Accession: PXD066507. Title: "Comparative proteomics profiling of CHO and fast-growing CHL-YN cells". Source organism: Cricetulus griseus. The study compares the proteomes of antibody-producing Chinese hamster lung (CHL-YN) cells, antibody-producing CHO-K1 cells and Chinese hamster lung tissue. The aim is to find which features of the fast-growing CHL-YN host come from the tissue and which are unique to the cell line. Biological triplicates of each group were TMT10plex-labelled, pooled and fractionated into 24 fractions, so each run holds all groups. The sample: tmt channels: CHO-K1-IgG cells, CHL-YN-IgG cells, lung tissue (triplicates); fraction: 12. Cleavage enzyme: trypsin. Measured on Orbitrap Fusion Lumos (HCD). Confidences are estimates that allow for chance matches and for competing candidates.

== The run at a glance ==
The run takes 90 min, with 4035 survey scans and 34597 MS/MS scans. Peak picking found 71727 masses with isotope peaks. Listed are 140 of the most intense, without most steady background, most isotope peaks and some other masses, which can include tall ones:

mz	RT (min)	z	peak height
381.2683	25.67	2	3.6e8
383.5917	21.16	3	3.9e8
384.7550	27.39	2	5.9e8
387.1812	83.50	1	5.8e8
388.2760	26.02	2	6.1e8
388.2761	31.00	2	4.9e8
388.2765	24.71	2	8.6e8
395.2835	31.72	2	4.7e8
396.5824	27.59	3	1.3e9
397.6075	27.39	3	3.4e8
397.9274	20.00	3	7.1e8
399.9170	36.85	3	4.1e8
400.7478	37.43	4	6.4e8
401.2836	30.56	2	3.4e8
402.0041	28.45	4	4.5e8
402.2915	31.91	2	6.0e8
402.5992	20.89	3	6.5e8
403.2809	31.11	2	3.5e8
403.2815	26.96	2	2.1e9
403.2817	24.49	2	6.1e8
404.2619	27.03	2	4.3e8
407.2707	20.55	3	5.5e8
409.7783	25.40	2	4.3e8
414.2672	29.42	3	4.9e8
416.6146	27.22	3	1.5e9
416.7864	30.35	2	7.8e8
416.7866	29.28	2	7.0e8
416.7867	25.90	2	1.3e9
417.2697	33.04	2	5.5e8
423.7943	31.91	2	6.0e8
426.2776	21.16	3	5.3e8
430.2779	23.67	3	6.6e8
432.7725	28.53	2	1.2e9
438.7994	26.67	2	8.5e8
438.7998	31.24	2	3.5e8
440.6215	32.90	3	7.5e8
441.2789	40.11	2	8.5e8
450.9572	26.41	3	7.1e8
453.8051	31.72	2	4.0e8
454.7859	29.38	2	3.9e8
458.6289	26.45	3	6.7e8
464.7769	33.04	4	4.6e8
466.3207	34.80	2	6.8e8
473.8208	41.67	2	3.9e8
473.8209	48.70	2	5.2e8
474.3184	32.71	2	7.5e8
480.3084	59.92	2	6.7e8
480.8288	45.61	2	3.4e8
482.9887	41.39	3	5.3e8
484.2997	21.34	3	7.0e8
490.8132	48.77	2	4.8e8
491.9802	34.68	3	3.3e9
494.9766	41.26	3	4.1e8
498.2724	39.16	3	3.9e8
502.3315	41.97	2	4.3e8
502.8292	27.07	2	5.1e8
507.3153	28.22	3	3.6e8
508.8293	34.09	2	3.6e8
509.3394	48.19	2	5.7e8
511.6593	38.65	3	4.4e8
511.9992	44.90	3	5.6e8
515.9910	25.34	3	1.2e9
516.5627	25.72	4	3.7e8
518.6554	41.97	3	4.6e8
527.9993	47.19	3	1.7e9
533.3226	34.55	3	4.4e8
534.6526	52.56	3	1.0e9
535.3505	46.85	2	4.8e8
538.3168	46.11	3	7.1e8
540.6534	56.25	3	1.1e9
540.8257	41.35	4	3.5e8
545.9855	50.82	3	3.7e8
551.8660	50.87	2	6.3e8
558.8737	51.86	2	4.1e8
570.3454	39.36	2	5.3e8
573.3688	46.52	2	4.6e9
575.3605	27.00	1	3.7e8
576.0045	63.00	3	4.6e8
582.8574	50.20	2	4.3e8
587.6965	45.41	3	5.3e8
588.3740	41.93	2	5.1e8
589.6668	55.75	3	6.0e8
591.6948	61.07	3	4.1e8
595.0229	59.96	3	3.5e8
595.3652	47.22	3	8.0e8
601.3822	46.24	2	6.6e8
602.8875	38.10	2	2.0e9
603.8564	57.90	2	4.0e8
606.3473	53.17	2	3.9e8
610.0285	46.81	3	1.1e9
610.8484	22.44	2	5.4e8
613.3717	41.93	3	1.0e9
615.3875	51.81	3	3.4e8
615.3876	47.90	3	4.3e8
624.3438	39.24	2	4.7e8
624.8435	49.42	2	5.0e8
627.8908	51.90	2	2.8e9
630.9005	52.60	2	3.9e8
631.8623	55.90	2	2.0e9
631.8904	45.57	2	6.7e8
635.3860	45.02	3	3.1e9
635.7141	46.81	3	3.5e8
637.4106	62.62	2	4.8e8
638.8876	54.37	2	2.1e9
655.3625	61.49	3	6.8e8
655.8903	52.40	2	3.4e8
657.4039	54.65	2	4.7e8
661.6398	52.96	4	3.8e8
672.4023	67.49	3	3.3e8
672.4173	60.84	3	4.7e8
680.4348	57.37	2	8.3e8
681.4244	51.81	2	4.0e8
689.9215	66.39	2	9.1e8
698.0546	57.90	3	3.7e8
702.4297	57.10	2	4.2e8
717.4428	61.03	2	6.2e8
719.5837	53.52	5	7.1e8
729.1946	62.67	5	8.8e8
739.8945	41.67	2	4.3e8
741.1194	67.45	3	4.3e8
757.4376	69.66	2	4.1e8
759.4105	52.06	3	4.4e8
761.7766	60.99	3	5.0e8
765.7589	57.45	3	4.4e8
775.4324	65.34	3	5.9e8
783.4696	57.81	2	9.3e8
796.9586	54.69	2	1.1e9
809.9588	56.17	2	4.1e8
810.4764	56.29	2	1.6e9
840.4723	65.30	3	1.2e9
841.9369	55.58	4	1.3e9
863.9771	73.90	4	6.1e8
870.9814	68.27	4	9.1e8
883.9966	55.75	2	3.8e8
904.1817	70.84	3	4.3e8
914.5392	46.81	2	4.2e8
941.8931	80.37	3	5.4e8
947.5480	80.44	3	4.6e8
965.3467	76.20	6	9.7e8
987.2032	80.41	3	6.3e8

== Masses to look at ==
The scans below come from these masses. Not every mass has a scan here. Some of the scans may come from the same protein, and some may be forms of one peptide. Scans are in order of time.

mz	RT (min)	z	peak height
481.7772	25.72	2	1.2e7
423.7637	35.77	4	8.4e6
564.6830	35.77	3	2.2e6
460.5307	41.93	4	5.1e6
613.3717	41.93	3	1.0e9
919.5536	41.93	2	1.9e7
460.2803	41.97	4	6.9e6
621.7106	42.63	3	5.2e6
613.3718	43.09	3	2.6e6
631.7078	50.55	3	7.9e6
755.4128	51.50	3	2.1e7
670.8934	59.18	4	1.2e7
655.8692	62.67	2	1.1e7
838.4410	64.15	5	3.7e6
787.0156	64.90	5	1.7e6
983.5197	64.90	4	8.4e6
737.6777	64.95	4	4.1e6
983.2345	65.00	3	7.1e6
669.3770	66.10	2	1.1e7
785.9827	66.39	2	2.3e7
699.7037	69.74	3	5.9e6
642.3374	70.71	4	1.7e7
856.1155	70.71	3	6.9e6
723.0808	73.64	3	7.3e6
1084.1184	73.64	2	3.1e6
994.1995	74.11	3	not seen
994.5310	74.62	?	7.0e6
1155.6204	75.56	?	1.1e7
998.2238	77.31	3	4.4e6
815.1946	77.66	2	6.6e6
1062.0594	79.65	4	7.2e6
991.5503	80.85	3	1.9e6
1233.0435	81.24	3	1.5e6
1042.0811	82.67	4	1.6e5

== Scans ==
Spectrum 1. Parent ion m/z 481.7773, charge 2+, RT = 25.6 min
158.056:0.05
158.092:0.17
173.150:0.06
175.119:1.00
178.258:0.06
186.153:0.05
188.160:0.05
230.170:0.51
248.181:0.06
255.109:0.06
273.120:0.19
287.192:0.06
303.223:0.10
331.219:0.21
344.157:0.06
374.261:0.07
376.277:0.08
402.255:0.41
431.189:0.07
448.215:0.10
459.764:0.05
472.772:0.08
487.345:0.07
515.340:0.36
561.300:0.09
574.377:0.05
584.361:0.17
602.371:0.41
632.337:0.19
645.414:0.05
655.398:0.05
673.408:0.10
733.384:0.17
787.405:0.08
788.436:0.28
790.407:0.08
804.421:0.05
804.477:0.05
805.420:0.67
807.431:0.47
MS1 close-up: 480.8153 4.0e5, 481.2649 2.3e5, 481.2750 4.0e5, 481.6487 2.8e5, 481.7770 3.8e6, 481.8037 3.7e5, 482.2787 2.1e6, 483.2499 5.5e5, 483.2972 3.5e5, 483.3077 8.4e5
What each peak is: y1 at 175.119 | y4 at 448.215 | y5 at 561.300 | y6 at 632.337 | b1 at 331.219 | b2 at 402.255 | b3 at 515.340 | b4 at 602.371 | b5 at 673.408 | b6 at 788.436 | y1-NH3 at 158.092 | y2-NH3 at 273.120 | y3-NH3 at 344.157 | y4-NH3 at 431.189 | b4-H2O at 584.361 | b5-H2O at 655.398 | a1 at 303.223 | a2 at 374.261 | a3 at 487.345 | a4 at 574.377 | a5 at 645.414 | prec-H2O++ at 472.772 | tag ion at 230.170
Top hit: (tmt)-TALSADR
Estimated confidence: 0.99
Source protein: Unconventional myosin-Ic (Myo1c, A0A8C2M4C8)

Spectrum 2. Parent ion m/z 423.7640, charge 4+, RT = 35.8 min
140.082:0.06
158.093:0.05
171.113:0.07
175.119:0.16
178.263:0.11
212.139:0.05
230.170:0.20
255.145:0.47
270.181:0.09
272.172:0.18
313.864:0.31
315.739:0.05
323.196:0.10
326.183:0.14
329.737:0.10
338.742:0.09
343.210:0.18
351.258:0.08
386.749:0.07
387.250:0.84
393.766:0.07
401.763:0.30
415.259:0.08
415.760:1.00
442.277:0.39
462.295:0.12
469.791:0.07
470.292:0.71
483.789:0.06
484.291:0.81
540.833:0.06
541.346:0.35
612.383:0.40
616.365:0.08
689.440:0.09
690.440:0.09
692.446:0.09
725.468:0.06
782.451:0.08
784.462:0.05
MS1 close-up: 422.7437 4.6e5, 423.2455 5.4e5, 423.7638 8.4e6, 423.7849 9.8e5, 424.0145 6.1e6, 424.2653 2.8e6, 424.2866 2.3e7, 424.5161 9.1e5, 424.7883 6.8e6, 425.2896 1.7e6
What each peak is: y1 at 175.119 | y2 at 272.172 | y3 at 343.210 | y4 at 442.277 | y5 at 541.346 | y6 at 612.383 | y7 at 725.468 | b2++ at 329.737 | b3++ at 387.250 | b4++ at 415.760 | b5++ at 484.291 | b5+++ at 323.196 | b6++ at 540.833 | y1-NH3 at 158.093 | y2-NH3 at 255.145 | y3-NH3 at 326.183 | internal AV at 171.113 | internal AVV at 270.181 | tag ion at 230.170
Top hit: (tmt)-AK(tmt)N(deam)GHLAVVAPR
Estimated confidence: 0.98
Source protein: Unconventional myosin-Ic (Myo1c, A0A8C2M4C8)

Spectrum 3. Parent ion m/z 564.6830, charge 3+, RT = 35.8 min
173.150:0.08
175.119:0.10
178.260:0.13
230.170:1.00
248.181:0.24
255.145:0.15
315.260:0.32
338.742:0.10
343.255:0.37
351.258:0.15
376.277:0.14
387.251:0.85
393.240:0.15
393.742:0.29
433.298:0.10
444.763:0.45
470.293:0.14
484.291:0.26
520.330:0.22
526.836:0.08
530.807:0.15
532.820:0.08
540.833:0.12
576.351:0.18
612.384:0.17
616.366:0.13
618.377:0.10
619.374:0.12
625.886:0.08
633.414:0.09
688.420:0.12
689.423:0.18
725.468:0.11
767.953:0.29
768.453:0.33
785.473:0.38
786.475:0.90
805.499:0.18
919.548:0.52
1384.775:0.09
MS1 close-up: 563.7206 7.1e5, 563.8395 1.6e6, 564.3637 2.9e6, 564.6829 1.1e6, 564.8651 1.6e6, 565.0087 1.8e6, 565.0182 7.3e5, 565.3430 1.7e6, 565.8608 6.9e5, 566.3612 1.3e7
Same neutral mass as scan 2, in a different charge state and at about the same time. Recurring here: that scan's b3++, b5++, b6++, y1, y6 and y7.
What each peak is: y1 at 175.119 | y6 at 612.384 | y7 at 725.468 | y9 at 919.548 | b3++ at 387.251 | b5++ at 484.291 | b6++ at 540.833 | b7++ at 576.351 | b8++ at 625.886 | y2-NH3 at 255.145 | tag ion at 230.170
Top hit: (tmt)-AK(tmt)N(deam)GHLAVVAPR
Estimated confidence: 0.99
Source protein: Unconventional myosin-Ic (Myo1c, A0A8C2M4C8)

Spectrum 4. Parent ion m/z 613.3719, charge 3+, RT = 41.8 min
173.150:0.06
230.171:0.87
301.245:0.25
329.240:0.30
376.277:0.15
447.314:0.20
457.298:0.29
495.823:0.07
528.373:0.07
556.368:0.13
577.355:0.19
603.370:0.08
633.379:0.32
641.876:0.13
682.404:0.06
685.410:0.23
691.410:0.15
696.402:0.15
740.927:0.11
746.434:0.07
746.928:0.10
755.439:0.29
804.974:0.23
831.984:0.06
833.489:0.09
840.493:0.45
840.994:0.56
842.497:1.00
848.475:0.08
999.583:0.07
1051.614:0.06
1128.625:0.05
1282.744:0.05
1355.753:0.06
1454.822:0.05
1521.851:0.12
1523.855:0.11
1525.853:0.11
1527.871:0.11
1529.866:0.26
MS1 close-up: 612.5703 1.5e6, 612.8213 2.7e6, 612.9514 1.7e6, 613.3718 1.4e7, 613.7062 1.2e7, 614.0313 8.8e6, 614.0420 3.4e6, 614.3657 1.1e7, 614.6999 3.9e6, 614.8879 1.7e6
What each peak is: y1 at 376.277 | y2 at 447.314 | y4 at 633.379 | y5++ at 495.823 | y6++ at 577.355 | y7 at 1282.744 | y7++ at 641.876 | y8++ at 691.410 | y9++ at 755.439 | b1 at 329.240 | b2 at 457.298 | b3 at 556.368 | b4 at 685.410 | b5 at 848.475 | b6++ at 603.370 | b8++ at 696.402 | y8-H2O++ at 682.404 | y9-H2O++ at 746.434 | y9-NH3++ at 746.928 | a1 at 301.245 | a3 at 528.373 | tag ion at 230.171
Top hit: (tmt)-VQVEYK(tmt)GEAK(tmt)
Estimated confidence: 0.99
Source protein: Heat shock cognate 71 kDa protein (HSPA8, P19378)

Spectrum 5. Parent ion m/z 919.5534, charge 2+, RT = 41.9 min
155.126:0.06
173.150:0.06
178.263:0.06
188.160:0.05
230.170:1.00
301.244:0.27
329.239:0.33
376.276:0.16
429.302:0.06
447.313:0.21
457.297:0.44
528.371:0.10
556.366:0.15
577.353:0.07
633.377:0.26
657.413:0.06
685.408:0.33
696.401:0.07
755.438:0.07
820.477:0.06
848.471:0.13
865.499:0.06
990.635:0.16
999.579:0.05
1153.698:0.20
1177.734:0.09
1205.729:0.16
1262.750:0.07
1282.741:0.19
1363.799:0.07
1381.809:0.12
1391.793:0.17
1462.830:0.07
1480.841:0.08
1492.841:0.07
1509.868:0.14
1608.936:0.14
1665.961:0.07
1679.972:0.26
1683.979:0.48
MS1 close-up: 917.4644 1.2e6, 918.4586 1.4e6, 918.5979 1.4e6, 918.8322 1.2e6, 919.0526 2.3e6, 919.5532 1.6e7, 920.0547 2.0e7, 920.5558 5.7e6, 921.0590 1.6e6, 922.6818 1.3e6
The same neutral mass as scan 4, in a different charge state and at about the same time. Recurring here: scan 4's b5, b8++, y1, y2, y4, y6++, y7 and y9++.
What each peak is: y1 at 376.276 | y2 at 447.313 | y4 at 633.377 | y5 at 990.635 | y6 at 1153.698 | y6++ at 577.353 | y7 at 1282.741 | y8 at 1381.809 | y9 at 1509.868 | y9++ at 755.438 | b1 at 329.239 | b2 at 457.297 | b3 at 556.366 | b4 at 685.408 | b5 at 848.471 | b6 at 1205.729 | b7 at 1262.750 | b8 at 1391.793 | b8++ at 696.401 | b9 at 1462.830 | y8-H2O at 1363.799 | y9-NH3 at 1492.841 | a1 at 301.244 | a2 at 429.302 | a3 at 528.371 | a4 at 657.413 | a5 at 820.477 | a6 at 1177.734 | tag ion at 230.170
Top hit: (tmt)-VQVEYK(tmt)GEAK(tmt)
Estimated confidence: 0.99
Source protein: Heat shock cognate 71 kDa protein (HSPA8, P19378)

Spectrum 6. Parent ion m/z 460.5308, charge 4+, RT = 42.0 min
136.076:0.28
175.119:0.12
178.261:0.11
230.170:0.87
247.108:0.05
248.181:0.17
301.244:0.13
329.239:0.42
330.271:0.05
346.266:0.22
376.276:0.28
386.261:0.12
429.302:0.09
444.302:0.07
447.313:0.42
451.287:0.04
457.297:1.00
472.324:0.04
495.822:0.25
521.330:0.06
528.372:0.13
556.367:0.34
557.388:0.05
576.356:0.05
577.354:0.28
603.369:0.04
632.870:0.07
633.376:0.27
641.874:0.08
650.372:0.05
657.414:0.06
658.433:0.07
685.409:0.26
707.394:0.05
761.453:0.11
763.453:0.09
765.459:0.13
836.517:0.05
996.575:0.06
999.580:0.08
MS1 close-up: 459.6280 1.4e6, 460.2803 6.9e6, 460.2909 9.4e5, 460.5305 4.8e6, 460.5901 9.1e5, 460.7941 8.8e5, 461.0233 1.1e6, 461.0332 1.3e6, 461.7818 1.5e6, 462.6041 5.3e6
What each peak is: y1 at 376.276 | y2 at 447.313 | y3 at 576.356 | y4 at 633.376 | y5++ at 495.822 | y6++ at 577.354 | y7++ at 641.874 | b1 at 329.239 | b2 at 457.297 | b3 at 556.367 | b4 at 685.409 | b6++ at 603.369 | y7-H2O++ at 632.870 | a1 at 301.244 | a2 at 429.302 | a3 at 528.372 | a4 at 657.414 | internal YK(tmt) at 521.330 | internal EYK(tmt) at 650.372 | internal EYK(tmt)G at 707.394 | imm Y at 136.076 | tag ion at 230.170
Top hit: (tmt)-VQVEYK(tmt)GEAK(tmt) via the M+1 peak
Estimated confidence: 0.99
Source protein: Heat shock cognate 71 kDa protein (HSPA8, P19378)

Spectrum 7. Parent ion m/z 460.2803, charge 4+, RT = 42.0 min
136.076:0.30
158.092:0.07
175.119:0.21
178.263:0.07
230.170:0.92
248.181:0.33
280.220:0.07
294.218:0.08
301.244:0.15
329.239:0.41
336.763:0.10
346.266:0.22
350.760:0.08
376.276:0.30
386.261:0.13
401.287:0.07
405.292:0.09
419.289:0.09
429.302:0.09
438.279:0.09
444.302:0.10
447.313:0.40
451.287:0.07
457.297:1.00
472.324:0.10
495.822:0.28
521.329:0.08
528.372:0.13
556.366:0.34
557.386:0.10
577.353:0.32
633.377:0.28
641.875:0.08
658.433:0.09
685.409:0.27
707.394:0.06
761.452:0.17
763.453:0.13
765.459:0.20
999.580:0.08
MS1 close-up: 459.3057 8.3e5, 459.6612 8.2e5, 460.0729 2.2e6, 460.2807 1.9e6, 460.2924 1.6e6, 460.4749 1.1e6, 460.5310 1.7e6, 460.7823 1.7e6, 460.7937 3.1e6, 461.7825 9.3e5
Same neutral mass as scan 5, at another charge and at about the same time. Shared peaks include that scan's b1, b2, b3, b4, y1, y2, y4 and y6++.
What each peak is: y1 at 376.276 | y2 at 447.313 | y4 at 633.377 | y5++ at 495.822 | y6++ at 577.353 | y7++ at 641.875 | b1 at 329.239 | b2 at 457.297 | b3 at 556.366 | b4 at 685.409 | a1 at 301.244 | a2 at 429.302 | a3 at 528.372 | internal YK(tmt) at 521.329 | internal EYK(tmt)G at 707.394 | imm Y at 136.076 | tag ion at 230.170
Top hit: (tmt)-VQVEYK(tmt)GEAK(tmt)
Estimated confidence: 0.99
Source protein: Heat shock cognate 71 kDa protein (HSPA8, P19378)

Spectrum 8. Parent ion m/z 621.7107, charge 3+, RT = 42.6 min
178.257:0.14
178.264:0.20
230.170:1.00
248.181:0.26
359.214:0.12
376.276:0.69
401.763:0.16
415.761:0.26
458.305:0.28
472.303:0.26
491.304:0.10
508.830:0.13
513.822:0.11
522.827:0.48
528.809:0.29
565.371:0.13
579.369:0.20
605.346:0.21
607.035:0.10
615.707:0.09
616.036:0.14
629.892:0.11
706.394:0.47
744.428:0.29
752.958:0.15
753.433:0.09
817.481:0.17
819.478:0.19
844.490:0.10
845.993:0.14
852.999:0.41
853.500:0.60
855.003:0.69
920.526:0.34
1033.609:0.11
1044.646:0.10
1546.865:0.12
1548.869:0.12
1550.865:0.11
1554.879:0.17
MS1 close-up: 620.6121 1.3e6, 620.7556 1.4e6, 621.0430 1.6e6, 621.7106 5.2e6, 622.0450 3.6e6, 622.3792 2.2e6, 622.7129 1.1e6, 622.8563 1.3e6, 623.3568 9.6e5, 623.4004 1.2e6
What each peak is: y1 at 376.276 | y2 at 491.304 | y3 at 605.346 | y4 at 706.394 | y5 at 819.478 | y6 at 920.526 | y7 at 1033.609 | y9++ at 752.958 | b1 at 359.214 | b3++ at 415.761 | b4++ at 472.303 | b5 at 1044.646 | b5++ at 522.827 | b6++ at 579.369 | b7++ at 629.892 | b9++ at 744.428 | b5-H2O++ at 513.822 | prec-H2O+++ at 615.707 | prec-NH3+++ at 616.036 | tag ion at 230.170
Top hit: (tmt)-ENK(tmt)ITITNDK(tmt)
Estimated confidence: 0.99
Source protein: Heat shock cognate 71 kDa protein (HSPA8, P19378)

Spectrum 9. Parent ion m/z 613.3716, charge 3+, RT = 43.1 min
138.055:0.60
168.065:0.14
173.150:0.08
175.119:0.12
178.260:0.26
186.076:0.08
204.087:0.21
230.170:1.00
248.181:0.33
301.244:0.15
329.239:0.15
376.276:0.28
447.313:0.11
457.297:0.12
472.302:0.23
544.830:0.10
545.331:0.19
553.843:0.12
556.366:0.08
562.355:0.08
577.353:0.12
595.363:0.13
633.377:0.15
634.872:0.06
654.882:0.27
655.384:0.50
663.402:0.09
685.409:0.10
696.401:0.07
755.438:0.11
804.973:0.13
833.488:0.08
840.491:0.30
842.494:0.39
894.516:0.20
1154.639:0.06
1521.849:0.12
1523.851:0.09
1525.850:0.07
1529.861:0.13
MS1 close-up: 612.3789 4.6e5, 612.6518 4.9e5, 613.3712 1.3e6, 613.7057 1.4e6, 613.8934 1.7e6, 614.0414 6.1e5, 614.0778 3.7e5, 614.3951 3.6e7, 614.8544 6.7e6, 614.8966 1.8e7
Same neutral mass as scan 5, in a different charge state. The peaks in common include scan 5's b3, b4, b8++, y1, y2, y4, y6++ and y9++.
What each peak is: y1 at 376.276 | y2 at 447.313 | y4 at 633.377 | y6++ at 577.353 | y9++ at 755.438 | b1 at 329.239 | b2 at 457.297 | b3 at 556.366 | b4 at 685.409 | b8++ at 696.401 | a1 at 301.244 | tag ion at 230.170
Top hit: (tmt)-VQVEYK(tmt)GEAK(tmt)
Estimated confidence: 0.99
Source protein: Heat shock cognate 71 kDa protein (HSPA8, P19378)

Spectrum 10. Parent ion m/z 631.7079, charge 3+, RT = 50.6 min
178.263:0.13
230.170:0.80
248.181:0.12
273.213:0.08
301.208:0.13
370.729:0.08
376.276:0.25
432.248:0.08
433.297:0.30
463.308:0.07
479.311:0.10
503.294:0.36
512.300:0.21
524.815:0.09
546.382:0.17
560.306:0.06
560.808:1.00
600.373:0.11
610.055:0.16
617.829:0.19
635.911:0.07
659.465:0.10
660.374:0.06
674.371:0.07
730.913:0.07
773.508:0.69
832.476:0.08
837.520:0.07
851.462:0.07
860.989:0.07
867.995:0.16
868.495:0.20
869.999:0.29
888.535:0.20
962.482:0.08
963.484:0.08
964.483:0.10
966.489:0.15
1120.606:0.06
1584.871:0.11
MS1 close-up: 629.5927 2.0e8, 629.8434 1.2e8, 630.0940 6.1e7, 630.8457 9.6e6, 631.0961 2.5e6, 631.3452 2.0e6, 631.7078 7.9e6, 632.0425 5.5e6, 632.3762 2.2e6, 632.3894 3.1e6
What each peak is: y1 at 376.276 | y2 at 433.297 | y3 at 546.382 | y4 at 659.465 | y5 at 773.508 | y6 at 888.535 | b1 at 301.208 | b2 at 432.248 | b5++ at 503.294 | b6 at 1120.606 | b6++ at 560.808 | b7++ at 617.829 | b8++ at 674.371 | b9++ at 730.913 | a1 at 273.213 | tag ion at 230.170
Top hit: (tmt)-AMTK(tmt)DN(deam)NLLGK(tmt)
Estimated confidence: 0.99
Source protein: Heat shock cognate 71 kDa protein (HSPA8, P19378)

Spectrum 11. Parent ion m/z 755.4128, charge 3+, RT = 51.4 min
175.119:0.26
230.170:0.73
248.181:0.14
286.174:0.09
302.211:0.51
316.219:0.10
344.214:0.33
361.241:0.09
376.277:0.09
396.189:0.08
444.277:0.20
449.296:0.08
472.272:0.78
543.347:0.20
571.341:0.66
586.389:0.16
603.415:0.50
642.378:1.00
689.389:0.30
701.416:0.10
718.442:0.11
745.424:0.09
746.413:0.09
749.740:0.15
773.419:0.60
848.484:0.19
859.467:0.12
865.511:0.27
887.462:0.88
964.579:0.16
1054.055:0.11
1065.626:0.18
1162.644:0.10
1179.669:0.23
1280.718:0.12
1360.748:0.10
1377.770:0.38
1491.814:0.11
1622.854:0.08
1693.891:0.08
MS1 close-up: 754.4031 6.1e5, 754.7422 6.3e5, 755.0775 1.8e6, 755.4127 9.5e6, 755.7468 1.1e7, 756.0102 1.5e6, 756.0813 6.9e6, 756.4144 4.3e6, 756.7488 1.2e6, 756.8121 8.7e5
What each peak is: y1 at 175.119 | y3 at 603.415 | y3++ at 302.211 | y4 at 718.442 | y5 at 865.511 | y6 at 964.579 | y7 at 1065.626 | y8 at 1179.669 | y9 at 1280.718 | y10 at 1377.770 | y10++ at 689.389 | y11 at 1491.814 | y11++ at 746.413 | y12 at 1622.854 | y13 at 1693.891 | b1 at 344.214 | b2 at 472.272 | b3 at 571.341 | b4 at 642.378 | b5 at 773.419 | b6 at 887.462 | y3-NH3 at 586.389 | y4-NH3 at 701.416 | y5-NH3 at 848.484 | y8-NH3 at 1162.644 | y10-NH3 at 1360.748 | a1 at 316.219 | a2 at 444.277 | a3 at 543.347 | a5 at 745.424 | a6 at 859.467 | prec-NH3+++ at 749.740 | tag ion at 230.170
Top hit: (tmt)-NQVAMNPTNTVFDAK(tmt)R
Estimated confidence: 0.99
Source protein: Heat shock cognate 71 kDa protein (HSPA8, P19378)

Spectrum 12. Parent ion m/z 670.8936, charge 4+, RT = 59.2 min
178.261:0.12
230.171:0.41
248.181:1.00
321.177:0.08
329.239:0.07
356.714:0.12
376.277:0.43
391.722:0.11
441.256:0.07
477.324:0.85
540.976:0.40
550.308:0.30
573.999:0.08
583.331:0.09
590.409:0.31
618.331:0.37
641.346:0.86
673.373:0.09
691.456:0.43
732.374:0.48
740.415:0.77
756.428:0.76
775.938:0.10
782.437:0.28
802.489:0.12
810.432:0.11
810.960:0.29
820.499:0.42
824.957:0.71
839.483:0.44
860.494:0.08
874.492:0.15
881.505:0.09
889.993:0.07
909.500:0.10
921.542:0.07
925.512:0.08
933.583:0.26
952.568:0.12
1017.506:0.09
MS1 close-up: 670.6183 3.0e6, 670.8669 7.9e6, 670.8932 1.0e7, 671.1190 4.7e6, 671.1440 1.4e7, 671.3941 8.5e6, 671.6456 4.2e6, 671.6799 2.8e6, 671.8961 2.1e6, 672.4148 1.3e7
What each peak is: y1 at 376.277 | y2 at 477.324 | y3 at 590.409 | y4 at 691.456 | y5 at 820.499 | y6 at 933.583 | b10++ at 756.428 | b11++ at 824.957 | b11+++ at 550.308 | b12++ at 874.492 | b12+++ at 583.331 | y5-H2O at 802.489 | tag ion at 230.171
Top hit: (tmt)-Q(-nh3)K(tmt)GDVVLQSDHVIETLTK(tmt)
Estimated confidence: 0.20
Lower-ranked matches: (tmt)-QK(tmt)GDVVLQ(-nh3)SDHVIETLTK(tmt) [0.15]
Source protein: Unconventional myosin-Ic (Myo1c, A0A8C2M4C8), if the peptide is right

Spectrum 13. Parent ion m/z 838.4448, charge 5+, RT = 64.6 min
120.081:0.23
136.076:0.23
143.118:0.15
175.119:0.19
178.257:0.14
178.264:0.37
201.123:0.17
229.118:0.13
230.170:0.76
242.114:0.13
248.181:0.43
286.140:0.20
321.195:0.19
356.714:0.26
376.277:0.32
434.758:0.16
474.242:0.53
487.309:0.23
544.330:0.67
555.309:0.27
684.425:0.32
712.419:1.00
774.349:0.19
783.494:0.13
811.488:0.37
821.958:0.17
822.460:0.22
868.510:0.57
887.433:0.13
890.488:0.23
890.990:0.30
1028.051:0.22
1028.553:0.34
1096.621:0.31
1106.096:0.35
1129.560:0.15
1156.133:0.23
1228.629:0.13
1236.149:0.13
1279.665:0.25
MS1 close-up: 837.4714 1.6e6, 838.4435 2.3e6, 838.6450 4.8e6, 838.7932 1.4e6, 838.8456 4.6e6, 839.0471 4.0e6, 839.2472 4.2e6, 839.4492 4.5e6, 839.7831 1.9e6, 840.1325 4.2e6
What each peak is: y1 at 175.119 | y4 at 474.242 | y7 at 774.349 | y8 at 887.433 | y10 at 1129.560 | y11 at 1228.629 | y13++ at 821.958 | y14++ at 890.488 | y16++ at 1028.051 | y18++ at 1106.096 | b2 at 487.309 | b3 at 544.330 | b4++ at 321.195 | b5 at 712.419 | b5++ at 356.714 | b6 at 811.488 | b7 at 868.510 | b7++ at 434.758 | b9 at 1096.621 | a5 at 684.425 | a6 at 783.494 | internal ID-CO at 201.123 | internal ID at 229.118 | internal GID at 286.140 | imm F at 120.081 | imm Y at 136.076 | tag ion at 230.170 | y13++ 13C at 822.460 | y14++ 13C at 890.990 | y16++ 13C at 1028.553
Top hit: (ac)-SK(tmt)GPAVGIDLGTTYSC(cam)VGVFQHGK(tmt)VEIIANDQGNR
Estimated confidence: 0.99
Source protein: Heat shock cognate 71 kDa protein (HSPA8, P19378)

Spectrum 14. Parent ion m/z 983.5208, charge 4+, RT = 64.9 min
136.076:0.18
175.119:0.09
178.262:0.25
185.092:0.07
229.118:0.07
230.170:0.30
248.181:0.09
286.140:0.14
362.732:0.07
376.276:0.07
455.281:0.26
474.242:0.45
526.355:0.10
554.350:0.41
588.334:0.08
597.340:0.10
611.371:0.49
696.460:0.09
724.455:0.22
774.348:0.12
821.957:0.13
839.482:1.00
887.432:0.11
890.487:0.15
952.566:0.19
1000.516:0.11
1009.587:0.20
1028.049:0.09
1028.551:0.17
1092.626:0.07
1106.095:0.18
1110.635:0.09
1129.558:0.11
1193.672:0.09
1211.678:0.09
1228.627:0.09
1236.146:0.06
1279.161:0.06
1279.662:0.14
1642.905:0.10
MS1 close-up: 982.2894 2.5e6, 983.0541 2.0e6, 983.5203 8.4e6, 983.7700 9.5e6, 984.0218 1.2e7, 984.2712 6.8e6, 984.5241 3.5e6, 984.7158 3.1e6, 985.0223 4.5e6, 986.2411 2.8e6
Compared with scan 13, this peptide measures about 257.13 Da lighter. The peaks in common include scan 13's y7, y8, y10, y11, y13++, y14++, y16++ and y18++. Shifted by that mass: scan 13's b5 to 455.281 (b3 here), b6 to 554.350 (b4 here), b7 to 611.371 (b5 here), b9 to 839.482 (b7 here).
What each peak is: y1 at 175.119 | y4 at 474.242 | y7 at 774.348 | y8 at 887.432 | y9 at 1000.516 | y10 at 1129.558 | y11 at 1228.627 | y13 at 1642.905 | y13++ at 821.957 | y14++ at 890.487 | y16++ at 1028.049 | y18++ at 1106.095 | y21++ at 1279.161 | b3 at 455.281 | b4 at 554.350 | b5 at 611.371 | b6 at 724.455 | b7 at 839.482 | b8 at 952.566 | b9 at 1009.587 | b10 at 1110.635 | b11 at 1211.678 | b10-H2O at 1092.626 | b11-H2O at 1193.672 | a4 at 526.355 | a6 at 696.460 | internal ID at 229.118 | internal GID at 286.140 | imm Y at 136.076 | tag ion at 230.170 | y16++ 13C at 1028.551 | y21++ 13C at 1279.662
Top hit: (tmt)-GPAVGIDLGTTYSC(cam)VGVFQHGK(tmt)VEIIANDQGNR
Estimated confidence: 0.99
Source protein: Heat shock cognate 71 kDa protein (HSPA8, P19378)

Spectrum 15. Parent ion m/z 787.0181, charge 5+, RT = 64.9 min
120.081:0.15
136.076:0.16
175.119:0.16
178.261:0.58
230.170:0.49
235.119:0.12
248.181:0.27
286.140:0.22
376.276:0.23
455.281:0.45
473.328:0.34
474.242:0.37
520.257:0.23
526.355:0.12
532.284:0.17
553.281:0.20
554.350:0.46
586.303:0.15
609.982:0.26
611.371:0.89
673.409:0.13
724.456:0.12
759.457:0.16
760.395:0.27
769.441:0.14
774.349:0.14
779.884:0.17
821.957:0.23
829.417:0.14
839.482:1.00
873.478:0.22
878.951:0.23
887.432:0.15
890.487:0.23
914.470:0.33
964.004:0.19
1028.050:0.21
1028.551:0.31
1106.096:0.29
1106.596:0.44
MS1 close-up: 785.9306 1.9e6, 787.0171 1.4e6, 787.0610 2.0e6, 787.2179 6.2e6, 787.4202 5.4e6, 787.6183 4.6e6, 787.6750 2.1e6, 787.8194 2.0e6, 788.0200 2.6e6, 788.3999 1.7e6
The same neutral mass as scan 14, at another charge and at about the same time. Shared peaks include scan 14's y1, y4, y7, y8, y13++, y14++, y16++ and y18++.
What each peak is: y1 at 175.119 | y4 at 474.242 | y7 at 774.349 | y8 at 887.432 | y13++ at 821.957 | y14++ at 890.487 | y16++ at 1028.050 | y18++ at 1106.096 | b3 at 455.281 | b4 at 554.350 | b5 at 611.371 | b6 at 724.456 | b7 at 839.482 | a4 at 526.355 | internal GID at 286.140 | imm F at 120.081 | imm Y at 136.076 | tag ion at 230.170 | y16++ 13C at 1028.551 | y18++ 13C at 1106.596
Top hit: (tmt)-GPAVGIDLGTTYSC(cam)VGVFQHGK(tmt)VEIIANDQGNR
Estimated confidence: 0.90
Source protein: Heat shock cognate 71 kDa protein (HSPA8, P19378)

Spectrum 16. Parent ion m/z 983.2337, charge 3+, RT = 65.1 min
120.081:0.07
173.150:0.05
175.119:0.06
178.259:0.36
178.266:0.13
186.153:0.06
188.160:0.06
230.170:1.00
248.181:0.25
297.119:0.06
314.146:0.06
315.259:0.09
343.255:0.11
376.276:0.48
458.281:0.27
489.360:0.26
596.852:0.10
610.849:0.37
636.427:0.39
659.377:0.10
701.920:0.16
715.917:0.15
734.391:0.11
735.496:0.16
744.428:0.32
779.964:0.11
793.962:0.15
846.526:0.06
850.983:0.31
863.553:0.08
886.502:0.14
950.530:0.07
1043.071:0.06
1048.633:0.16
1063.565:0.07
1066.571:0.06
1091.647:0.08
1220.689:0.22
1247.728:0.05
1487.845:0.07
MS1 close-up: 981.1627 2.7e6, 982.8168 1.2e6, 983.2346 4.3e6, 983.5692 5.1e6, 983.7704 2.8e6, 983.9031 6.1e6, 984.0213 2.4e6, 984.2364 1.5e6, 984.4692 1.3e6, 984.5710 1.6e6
What each peak is: y1 at 376.276 | y2 at 489.360 | y3 at 636.427 | y4 at 735.496 | y5 at 863.553 | y7 at 1048.633 | y9 at 1247.728 | b1 at 343.255 | b2 at 458.281 | b4 at 734.391 | b5 at 1091.647 | b6 at 1220.689 | b6++ at 610.849 | b7++ at 659.377 | b8++ at 715.917 | b9 at 1487.845 | b9++ at 744.428 | b10++ at 793.962 | b11++ at 850.983 | b12++ at 886.502 | b13++ at 950.530 | b15++ at 1043.071 | y5-NH3 at 846.526 | a1 at 315.259 | internal NAQ at 314.146 | imm F at 120.081 | tag ion at 230.170
Top hit: (tmt)-IDFEK(tmt)EPLGVNAQGQQVFLK(tmt)
Estimated confidence: 0.99
Source protein: Cytoplasmic aconitate hydratase (Aco1, A0A3L7I3N2)

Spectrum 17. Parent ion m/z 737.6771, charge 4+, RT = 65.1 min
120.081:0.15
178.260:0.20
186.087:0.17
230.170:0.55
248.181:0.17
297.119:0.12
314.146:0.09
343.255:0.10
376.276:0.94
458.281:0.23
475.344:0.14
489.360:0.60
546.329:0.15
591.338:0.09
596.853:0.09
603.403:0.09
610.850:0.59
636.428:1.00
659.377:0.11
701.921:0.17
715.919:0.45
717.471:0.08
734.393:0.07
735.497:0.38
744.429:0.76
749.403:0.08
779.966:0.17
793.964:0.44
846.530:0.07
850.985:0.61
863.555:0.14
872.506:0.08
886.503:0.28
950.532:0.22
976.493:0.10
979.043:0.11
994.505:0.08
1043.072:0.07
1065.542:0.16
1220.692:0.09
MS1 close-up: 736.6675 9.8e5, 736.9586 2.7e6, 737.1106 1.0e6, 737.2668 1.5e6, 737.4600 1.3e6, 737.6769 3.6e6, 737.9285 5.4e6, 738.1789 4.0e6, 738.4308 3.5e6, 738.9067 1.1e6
Same neutral mass as scan 16, in a different charge state and at about the same time. Recurring here: scan 16's b12++, b13++, b15++, y1, y2, y3, y4 and y5.
What each peak is: y1 at 376.276 | y2 at 489.360 | y3 at 636.428 | y4 at 735.497 | y5 at 863.555 | b1 at 343.255 | b2 at 458.281 | b4 at 734.393 | b5++ at 546.329 | b6 at 1220.692 | b6++ at 610.850 | b7++ at 659.377 | b8++ at 715.919 | b9++ at 744.429 | b10++ at 793.964 | b11++ at 850.985 | b12++ at 886.503 | b13++ at 950.532 | b14++ at 979.043 | b15++ at 1043.072 | y5-NH3 at 846.530 | internal NA at 186.087 | internal NAQ at 314.146 | internal DFEK(tmt) at 749.403 | imm F at 120.081 | tag ion at 230.170
Top hit: (tmt)-IDFEK(tmt)EPLGVNAQGQQVFLK(tmt)
Estimated confidence: 0.99
Source protein: Cytoplasmic aconitate hydratase (Aco1, A0A3L7I3N2)

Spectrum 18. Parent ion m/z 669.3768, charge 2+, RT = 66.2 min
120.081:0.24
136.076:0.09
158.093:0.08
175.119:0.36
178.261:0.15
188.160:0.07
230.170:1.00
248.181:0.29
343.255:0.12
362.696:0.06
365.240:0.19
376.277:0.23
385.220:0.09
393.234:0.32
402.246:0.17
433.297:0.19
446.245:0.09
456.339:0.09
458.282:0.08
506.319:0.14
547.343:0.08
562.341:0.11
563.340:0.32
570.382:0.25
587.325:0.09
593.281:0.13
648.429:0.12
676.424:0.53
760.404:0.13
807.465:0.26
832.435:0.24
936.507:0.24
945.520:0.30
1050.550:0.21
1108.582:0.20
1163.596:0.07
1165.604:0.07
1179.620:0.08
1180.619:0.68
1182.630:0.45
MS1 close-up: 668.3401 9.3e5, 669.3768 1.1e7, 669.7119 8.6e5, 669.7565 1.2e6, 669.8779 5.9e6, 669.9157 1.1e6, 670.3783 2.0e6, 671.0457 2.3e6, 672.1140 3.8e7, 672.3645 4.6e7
What each peak is: y1 at 175.119 | y3 at 402.246 | y7 at 832.435 | y8 at 945.520 | b1 at 393.234 | b2 at 506.319 | b3 at 563.340 | b4 at 676.424 | b5 at 807.465 | b6 at 936.507 | b7 at 1050.550 | y1-NH3 at 158.093 | y3-NH3 at 385.220 | a1 at 365.240 | a4 at 648.429 | imm Y at 136.076 | tag ion at 230.170
Top hit: (tmt)-YLGLMENLR
Estimated confidence: 0.99
Source protein: Unconventional myosin-Ic (Myo1c, A0A8C2M4C8)

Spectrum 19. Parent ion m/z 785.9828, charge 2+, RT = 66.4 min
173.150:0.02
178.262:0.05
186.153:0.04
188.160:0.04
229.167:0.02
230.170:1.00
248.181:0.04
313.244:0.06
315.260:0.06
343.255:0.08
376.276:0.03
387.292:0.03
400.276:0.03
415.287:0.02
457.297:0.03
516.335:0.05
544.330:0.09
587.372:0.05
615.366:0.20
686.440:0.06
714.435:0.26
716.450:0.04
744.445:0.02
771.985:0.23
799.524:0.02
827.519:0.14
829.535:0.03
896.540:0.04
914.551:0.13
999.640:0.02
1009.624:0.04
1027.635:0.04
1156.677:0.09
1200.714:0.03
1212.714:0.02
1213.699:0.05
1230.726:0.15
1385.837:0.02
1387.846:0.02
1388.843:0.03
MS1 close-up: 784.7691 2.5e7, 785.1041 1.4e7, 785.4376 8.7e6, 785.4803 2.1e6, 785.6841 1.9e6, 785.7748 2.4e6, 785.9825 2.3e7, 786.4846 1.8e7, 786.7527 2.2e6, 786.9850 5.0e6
What each peak is: no ion series assigned
Top hit: no confident match

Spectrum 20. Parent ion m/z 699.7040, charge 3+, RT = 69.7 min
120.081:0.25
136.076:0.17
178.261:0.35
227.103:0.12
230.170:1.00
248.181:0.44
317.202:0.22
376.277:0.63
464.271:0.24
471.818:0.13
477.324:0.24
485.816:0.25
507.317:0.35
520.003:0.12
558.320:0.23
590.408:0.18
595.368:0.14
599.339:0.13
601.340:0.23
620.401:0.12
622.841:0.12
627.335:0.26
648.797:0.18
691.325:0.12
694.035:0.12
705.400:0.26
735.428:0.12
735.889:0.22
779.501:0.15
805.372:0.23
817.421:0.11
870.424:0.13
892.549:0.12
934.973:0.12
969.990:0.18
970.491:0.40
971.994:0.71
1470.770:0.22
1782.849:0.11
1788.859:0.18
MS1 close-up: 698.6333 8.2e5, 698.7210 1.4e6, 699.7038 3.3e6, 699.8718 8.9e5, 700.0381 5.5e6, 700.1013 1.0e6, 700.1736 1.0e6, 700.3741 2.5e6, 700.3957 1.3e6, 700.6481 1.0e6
What each peak is: y1 at 376.277 | y2 at 477.324 | y3 at 590.408 | y9++ at 622.841 | y11 at 1470.770 | y11++ at 735.889 | y12++ at 817.421 | b1 at 317.202 | b2 at 464.271 | b3 at 627.335 | a3 at 599.339 | prec-NH3+++ at 694.035 | imm F at 120.081 | imm Y at 136.076 | tag ion at 230.170
Top hit: (tmt)-SFYPEEVSSMVLTK(tmt) and a sodium ion in place of a proton (+21.982 Da), position not fixed by the fragments
Estimated confidence: 0.90
Source protein: Heat shock cognate 71 kDa protein (HSPA8, P19378)

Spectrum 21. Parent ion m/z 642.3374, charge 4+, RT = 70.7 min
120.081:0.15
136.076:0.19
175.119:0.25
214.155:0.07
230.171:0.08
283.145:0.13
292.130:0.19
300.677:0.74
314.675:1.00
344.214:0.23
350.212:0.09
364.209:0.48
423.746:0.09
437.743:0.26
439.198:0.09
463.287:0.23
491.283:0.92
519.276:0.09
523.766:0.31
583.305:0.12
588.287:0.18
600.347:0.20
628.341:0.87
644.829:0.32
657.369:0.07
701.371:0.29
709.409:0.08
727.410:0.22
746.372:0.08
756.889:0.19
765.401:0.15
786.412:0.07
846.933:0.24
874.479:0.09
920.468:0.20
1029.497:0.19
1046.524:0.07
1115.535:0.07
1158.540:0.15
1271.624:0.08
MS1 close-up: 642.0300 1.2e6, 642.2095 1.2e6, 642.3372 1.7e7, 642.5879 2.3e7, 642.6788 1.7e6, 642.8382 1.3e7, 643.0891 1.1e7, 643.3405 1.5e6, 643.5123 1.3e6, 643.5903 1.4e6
What each peak is: y1 at 175.119 | y9 at 1046.524 | y9++ at 523.766 | y10++ at 588.287 | y11++ at 644.829 | y12++ at 701.371 | y13++ at 765.401 | y14++ at 846.933 | y15++ at 920.468 | b1 at 344.214 | b2 at 491.283 | b3 at 628.341 | b3++ at 314.675 | b4 at 727.410 | b4++ at 364.209 | b5 at 874.479 | b5++ at 437.743 | b6++ at 519.276 | b7++ at 583.305 | y5-NH3 at 657.369 | y6-NH3 at 786.412 | y9-NH3 at 1029.497 | y10-NH3 at 1158.540 | y11-NH3 at 1271.624 | y13-NH3++ at 756.889 | a2 at 463.287 | a3 at 600.347 | internal YQ at 292.130 | internal FYQ at 439.198 | imm F at 120.081 | imm Y at 136.076 | tag ion at 230.171
Top hit: (tmt)-NFHVFYQLLEGGEEETLRR
Estimated confidence: 0.99
Source protein: Unconventional myosin-Ic (Myo1c, A0A8C2M4C8)

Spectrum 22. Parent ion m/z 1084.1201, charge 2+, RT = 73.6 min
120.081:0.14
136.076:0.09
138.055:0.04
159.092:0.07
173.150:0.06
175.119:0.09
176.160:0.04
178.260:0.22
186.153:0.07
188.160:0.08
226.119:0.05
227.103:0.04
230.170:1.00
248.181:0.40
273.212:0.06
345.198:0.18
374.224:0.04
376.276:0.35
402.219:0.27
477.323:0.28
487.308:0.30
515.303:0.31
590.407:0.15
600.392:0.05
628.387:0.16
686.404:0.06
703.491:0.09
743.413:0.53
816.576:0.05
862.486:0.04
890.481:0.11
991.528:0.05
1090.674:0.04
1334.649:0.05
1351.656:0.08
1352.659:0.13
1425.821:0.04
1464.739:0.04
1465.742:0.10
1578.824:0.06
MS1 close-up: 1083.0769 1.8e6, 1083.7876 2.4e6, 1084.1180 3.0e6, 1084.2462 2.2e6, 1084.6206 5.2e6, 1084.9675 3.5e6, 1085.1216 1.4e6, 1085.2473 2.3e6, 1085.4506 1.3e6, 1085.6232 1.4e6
What each peak is: y1 at 376.276 | y2 at 477.323 | y3 at 590.407 | y4 at 703.491 | y5 at 816.576 | b1 at 345.198 | b2 at 402.219 | b3 at 515.303 | b4 at 628.387 | b5 at 743.413 | b6 at 890.481 | b7 at 991.528 | b11 at 1351.656 | b12 at 1464.739 | a2 at 374.224 | a3 at 487.308 | a4 at 600.392 | a6 at 862.486 | imm F at 120.081 | tag ion at 230.170 | b11 13C at 1352.659
Top hit: (tmt)-DGIIDFTSGSELLITK(tmt)
Estimated confidence: 0.99
Source protein: Unconventional myosin-Ic (Myo1c, A0A8C2M4C8)

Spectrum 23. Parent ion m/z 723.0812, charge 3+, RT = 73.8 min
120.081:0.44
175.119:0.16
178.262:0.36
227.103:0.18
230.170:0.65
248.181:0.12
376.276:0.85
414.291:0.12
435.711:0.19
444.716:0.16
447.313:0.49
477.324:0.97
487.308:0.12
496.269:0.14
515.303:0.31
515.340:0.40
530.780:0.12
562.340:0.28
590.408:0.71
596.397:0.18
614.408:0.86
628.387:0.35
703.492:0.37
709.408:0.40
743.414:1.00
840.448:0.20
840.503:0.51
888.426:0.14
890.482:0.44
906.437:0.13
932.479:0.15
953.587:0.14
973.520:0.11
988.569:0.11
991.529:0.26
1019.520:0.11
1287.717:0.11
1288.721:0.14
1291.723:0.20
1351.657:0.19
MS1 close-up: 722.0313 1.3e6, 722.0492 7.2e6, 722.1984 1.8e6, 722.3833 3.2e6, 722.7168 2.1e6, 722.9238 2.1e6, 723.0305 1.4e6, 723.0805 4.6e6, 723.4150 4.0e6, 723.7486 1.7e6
Same neutral mass as scan 22, in a different charge state and at about the same time. Shared peaks include scan 22's b5, b6, b7, b11, y1, y2, y3 and y4.
What each peak is: y1 at 376.276 | y2 at 477.324 | y3 at 590.408 | y4 at 703.492 | b3 at 515.303 | b4 at 628.387 | b5 at 743.414 | b6 at 890.482 | b7 at 991.529 | b11 at 1351.657 | b7-H2O at 973.520 | a3 at 487.308 | imm F at 120.081 | tag ion at 230.170
Top hit: (tmt)-DGIIDFTSGSELLITK(tmt)
Estimated confidence: 0.99
Source protein: Unconventional myosin-Ic (Myo1c, A0A8C2M4C8)

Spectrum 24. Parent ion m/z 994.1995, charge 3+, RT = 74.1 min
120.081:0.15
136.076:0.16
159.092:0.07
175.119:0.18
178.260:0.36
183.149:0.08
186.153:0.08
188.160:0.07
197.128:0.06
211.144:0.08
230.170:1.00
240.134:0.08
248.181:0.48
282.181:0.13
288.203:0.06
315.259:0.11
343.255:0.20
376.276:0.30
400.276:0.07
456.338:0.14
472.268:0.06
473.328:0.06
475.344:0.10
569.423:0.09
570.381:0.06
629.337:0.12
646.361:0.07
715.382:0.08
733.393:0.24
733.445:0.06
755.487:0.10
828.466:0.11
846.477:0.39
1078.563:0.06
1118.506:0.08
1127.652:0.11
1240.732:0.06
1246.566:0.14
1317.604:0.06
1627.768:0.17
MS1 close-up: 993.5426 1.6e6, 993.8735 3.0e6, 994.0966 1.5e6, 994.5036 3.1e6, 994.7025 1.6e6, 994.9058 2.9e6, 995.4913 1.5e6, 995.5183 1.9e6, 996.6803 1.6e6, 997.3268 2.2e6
What each peak is: y1 at 175.119 | y7 at 629.337 | y12 at 1118.506 | y14 at 1246.566 | y15 at 1317.604 | y19 at 1627.768 | b4 at 646.361 | b5 at 733.393 | b6 at 846.477 | b9 at 1127.652 | b10 at 1240.732 | b5-H2O at 715.382 | b6-H2O at 828.466 | internal PAA at 240.134 | internal PLA at 282.181 | tag ion at 230.170
Top hit: (tmt)-SSLESIPLALLPAAAAGASTGEDTAGAGPR
Estimated confidence: 0.90
Source protein: Exocyst complex component 8 (Exoc8, A0A9J7FLH5)

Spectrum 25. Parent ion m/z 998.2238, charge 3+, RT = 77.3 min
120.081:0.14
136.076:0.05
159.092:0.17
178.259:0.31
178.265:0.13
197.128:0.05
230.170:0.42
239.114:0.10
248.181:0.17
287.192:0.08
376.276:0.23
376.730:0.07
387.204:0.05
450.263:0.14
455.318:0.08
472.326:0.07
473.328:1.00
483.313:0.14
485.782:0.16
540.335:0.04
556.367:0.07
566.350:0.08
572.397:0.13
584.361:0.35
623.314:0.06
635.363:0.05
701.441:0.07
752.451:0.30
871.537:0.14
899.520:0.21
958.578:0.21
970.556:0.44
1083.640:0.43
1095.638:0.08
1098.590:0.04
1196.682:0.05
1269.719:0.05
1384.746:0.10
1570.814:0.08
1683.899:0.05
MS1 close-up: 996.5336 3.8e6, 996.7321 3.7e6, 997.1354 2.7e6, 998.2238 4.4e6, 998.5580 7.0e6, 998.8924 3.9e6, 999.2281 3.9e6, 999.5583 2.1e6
What each peak is: y1 at 376.276 | y2 at 473.328 | y3 at 572.397 | y4 at 701.441 | y7 at 958.578 | y8 at 1095.638 | y9 at 1196.682 | b1 at 287.192 | b3 at 483.313 | b4 at 584.361 | b6 at 752.451 | b7 at 899.520 | b8 at 970.556 | b9 at 1083.640 | b10 at 1269.719 | b11 at 1384.746 | b13 at 1570.814 | b14 at 1683.899 | b4-H2O at 566.350 | a3 at 455.318 | a4 at 556.367 | internal PV at 197.128 | internal TH at 239.114 | internal PAFA at 387.204 | imm F at 120.081 | imm W at 159.092 | tag ion at 230.170
Top hit: (tmt)-GPVTPAFALWDGELLTHSGLEVPK(tmt)
Estimated confidence: 0.99
Source protein: SPRY domain-containing protein 4 (Spryd4, G3HRN5)

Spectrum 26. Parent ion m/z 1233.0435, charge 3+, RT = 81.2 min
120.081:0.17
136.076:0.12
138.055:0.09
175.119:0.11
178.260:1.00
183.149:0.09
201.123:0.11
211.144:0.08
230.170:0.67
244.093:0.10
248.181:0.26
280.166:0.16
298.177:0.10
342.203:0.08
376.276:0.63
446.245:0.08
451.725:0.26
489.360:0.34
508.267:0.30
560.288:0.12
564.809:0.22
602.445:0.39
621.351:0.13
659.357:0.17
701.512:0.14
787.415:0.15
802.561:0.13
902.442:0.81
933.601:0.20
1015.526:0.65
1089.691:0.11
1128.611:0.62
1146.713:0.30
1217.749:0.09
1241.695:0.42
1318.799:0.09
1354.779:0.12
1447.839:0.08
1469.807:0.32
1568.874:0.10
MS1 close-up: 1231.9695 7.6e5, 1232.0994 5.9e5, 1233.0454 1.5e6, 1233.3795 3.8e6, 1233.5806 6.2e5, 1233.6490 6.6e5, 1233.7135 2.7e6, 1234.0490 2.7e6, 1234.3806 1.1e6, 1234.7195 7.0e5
What each peak is: y1 at 376.276 | y2 at 489.360 | y3 at 602.445 | y4 at 701.512 | y5 at 802.561 | y6 at 933.601 | y8 at 1089.691 | y9 at 1146.713 | y10 at 1217.749 | y11 at 1318.799 | y12 at 1447.839 | b2 at 446.245 | b3 at 560.288 | b4 at 659.357 | b5 at 787.415 | b6 at 902.442 | b7 at 1015.526 | b8 at 1128.611 | b9 at 1241.695 | b10 at 1354.779 | b11 at 1469.807 | b12 at 1568.874 | internal PL-CO at 183.149 | internal VT at 201.123 | internal PL at 211.144 | internal EN at 244.093 | internal VTP-H2O at 280.166 | internal VTP at 298.177 | internal DLL at 342.203 | tag ion at 230.170
Top hit: (tmt)-SENVQDLLLLDVTPLSLGIETAGGVMTVLIK(tmt)
Estimated confidence: 0.99
Source protein: Heat shock cognate 71 kDa protein (HSPA8, P19378)

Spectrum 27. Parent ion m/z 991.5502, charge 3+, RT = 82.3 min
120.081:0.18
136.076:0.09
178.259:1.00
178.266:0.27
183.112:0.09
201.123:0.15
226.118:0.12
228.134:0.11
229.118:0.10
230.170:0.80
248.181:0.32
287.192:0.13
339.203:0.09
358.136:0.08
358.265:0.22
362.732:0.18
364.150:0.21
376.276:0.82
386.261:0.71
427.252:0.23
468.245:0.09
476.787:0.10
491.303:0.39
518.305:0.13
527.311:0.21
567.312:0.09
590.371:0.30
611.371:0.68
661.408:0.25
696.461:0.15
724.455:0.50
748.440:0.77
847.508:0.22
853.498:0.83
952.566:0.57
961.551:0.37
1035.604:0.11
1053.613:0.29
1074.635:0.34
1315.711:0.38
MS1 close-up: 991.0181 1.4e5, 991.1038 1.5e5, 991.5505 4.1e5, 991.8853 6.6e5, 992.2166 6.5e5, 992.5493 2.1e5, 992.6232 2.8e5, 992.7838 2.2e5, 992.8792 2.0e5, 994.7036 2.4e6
What each peak is: y1 at 376.276 | y2 at 491.303 | y3 at 590.371 | y4 at 661.408 | y5 at 748.440 | y6 at 847.508 | y7 at 961.551 | y8 at 1074.635 | b1 at 287.192 | b2 at 386.261 | b4 at 611.371 | b5 at 724.455 | b6 at 853.498 | b7 at 952.566 | b8 at 1053.613 | b10 at 1315.711 | b8-H2O at 1035.604 | a2 at 358.265 | a5 at 696.461 | internal VT-H2O at 183.112 | internal VT at 201.123 | internal PQ at 226.118 | internal LN at 228.134 | internal EV at 229.118 | internal PQI at 339.203 | internal DANG at 358.136 | internal TFD at 364.150 | internal PQIE at 468.245 | internal PQIEV at 567.312 | imm F at 120.081 | tag ion at 230.170
Top hit: (tmt)-GVPQIEVTFDIDANGILNVSAVDK(tmt)
Estimated confidence: 0.99
Source protein: Heat shock cognate 71 kDa protein (HSPA8, P19378)

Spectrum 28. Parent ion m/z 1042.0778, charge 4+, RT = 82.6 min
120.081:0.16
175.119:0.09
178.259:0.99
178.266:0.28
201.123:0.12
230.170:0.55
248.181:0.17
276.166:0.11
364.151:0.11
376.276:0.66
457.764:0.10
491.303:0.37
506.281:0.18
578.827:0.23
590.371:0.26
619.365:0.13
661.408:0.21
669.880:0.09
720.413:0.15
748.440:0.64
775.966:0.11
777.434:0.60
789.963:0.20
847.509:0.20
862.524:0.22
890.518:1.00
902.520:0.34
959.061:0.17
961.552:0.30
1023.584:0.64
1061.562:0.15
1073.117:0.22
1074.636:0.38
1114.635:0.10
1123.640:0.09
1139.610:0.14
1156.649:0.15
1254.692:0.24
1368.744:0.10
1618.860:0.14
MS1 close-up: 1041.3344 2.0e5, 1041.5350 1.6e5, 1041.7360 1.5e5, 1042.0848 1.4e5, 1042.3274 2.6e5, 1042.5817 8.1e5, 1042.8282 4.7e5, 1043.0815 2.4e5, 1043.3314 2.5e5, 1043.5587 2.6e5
Relative to scan 27, this peptide measures about 1192.65 Da heavier. Recurring here: that scan's y1, y2, y3, y4, y5, y6, y7 and y8.
What each peak is: y1 at 376.276 | y2 at 491.303 | y3 at 590.371 | y4 at 661.408 | y5 at 748.440 | y6 at 847.509 | y7 at 961.552 | y8 at 1074.636 | b2 at 506.281 | b3 at 619.365 | b4 at 720.413 | b5 at 777.434 | b6 at 890.518 | b13++ at 789.963 | b15++ at 902.520 | b16++ at 959.061 | b17++ at 1023.584 | b18++ at 1073.117 | b19++ at 1123.640 | b21++ at 1254.692 | b23++ at 1368.744 | b19-H2O++ at 1114.635 | a6 at 862.524 | internal VT at 201.123 | internal TFD at 364.151 | imm F at 120.081 | tag ion at 230.170
Top hit: (tmt)-FELTGIPPAPR(me)GVPQIEVTFDIDANGILNVSAVDK(tmt)
Estimated confidence: 0.80
Source protein: Heat shock cognate 71 kDa protein (HSPA8, P19378), if the peptide is right

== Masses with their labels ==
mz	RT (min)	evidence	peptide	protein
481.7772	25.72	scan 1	(tmt)-TALSADR	Myo1c
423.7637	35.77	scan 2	(tmt)-AK(tmt)N(deam)GHLAVVAPR	Myo1c
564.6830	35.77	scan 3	(tmt)-AK(tmt)N(deam)GHLAVVAPR	Myo1c
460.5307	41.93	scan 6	(tmt)-VQVEYK(tmt)GEAK(tmt) via the M+1 peak	HSPA8
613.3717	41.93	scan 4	(tmt)-VQVEYK(tmt)GEAK(tmt)	HSPA8
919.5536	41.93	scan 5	(tmt)-VQVEYK(tmt)GEAK(tmt)	HSPA8
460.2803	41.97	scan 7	(tmt)-VQVEYK(tmt)GEAK(tmt)	HSPA8
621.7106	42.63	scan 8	(tmt)-ENK(tmt)ITITNDK(tmt)	HSPA8
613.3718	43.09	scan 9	(tmt)-VQVEYK(tmt)GEAK(tmt)	HSPA8
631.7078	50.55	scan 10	(tmt)-AMTK(tmt)DN(deam)NLLGK(tmt)	HSPA8
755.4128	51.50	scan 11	(tmt)-NQVAMNPTNTVFDAK(tmt)R	HSPA8
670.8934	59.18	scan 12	(tmt)-Q(-nh3)K(tmt)GDVVLQSDHVIETLTK(tmt) (only a guess)	Myo1c, if the peptide is right
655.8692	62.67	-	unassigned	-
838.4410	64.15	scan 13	(ac)-SK(tmt)GPAVGIDLGTTYSC(cam)VGVFQHGK(tmt)VEIIANDQGNR	HSPA8
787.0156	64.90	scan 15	(tmt)-GPAVGIDLGTTYSC(cam)VGVFQHGK(tmt)VEIIANDQGNR	HSPA8
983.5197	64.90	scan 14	(tmt)-GPAVGIDLGTTYSC(cam)VGVFQHGK(tmt)VEIIANDQGNR	HSPA8
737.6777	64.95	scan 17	(tmt)-IDFEK(tmt)EPLGVNAQGQQVFLK(tmt)	Aco1
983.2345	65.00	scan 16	(tmt)-IDFEK(tmt)EPLGVNAQGQQVFLK(tmt)	Aco1
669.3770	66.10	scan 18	(tmt)-YLGLMENLR	Myo1c
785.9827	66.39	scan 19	unassigned	-
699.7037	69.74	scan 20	(tmt)-SFYPEEVSSMVLTK(tmt) with a sodium ion in place of a proton (+21.982 Da); the site is not settled	HSPA8
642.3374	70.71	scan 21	(tmt)-NFHVFYQLLEGGEEETLRR	Myo1c
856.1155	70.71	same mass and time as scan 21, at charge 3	(tmt)-NFHVFYQLLEGGEEETLRR	Myo1c
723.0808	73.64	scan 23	(tmt)-DGIIDFTSGSELLITK(tmt)	Myo1c
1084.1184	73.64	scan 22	(tmt)-DGIIDFTSGSELLITK(tmt)	Myo1c
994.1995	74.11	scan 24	(tmt)-SSLESIPLALLPAAAAGASTGEDTAGAGPR	Exoc8
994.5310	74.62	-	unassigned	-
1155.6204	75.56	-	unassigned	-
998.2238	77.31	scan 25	(tmt)-GPVTPAFALWDGELLTHSGLEVPK(tmt)	Spryd4
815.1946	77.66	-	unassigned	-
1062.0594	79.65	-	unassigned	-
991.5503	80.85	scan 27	(tmt)-GVPQIEVTFDIDANGILNVSAVDK(tmt)	HSPA8
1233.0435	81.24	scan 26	(tmt)-SENVQDLLLLDVTPLSLGIETAGGVMTVLIK(tmt)	HSPA8
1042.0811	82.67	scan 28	(tmt)-FELTGIPPAPR(me)GVPQIEVTFDIDANGILNVSAVDK(tmt) (uncertain)	HSPA8, if the peptide is right

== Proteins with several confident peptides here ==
- Scans 1, 2, 3, 18, 21, 22 and 23: 5 peptides of Unconventional myosin-Ic (Myo1c, A0A8C2M4C8). These scans cover residues 236-254, 648-656, 1006-1012 and 1032-1059 of its 1063 residues. Scan 12 may belong here too.
- Scans 4, 5, 6, 7, 8, 9, 10, 11, 13, 14, 15, 20, 26 and 27: 9 peptides of Heat shock cognate 71 kDa protein (HSPA8, P19378). These scans cover residues 2-36, 57-72, 103-126, 385-415, 448-458, 470-493 and 498-507 of its 646 residues. Scan 28 may belong here too.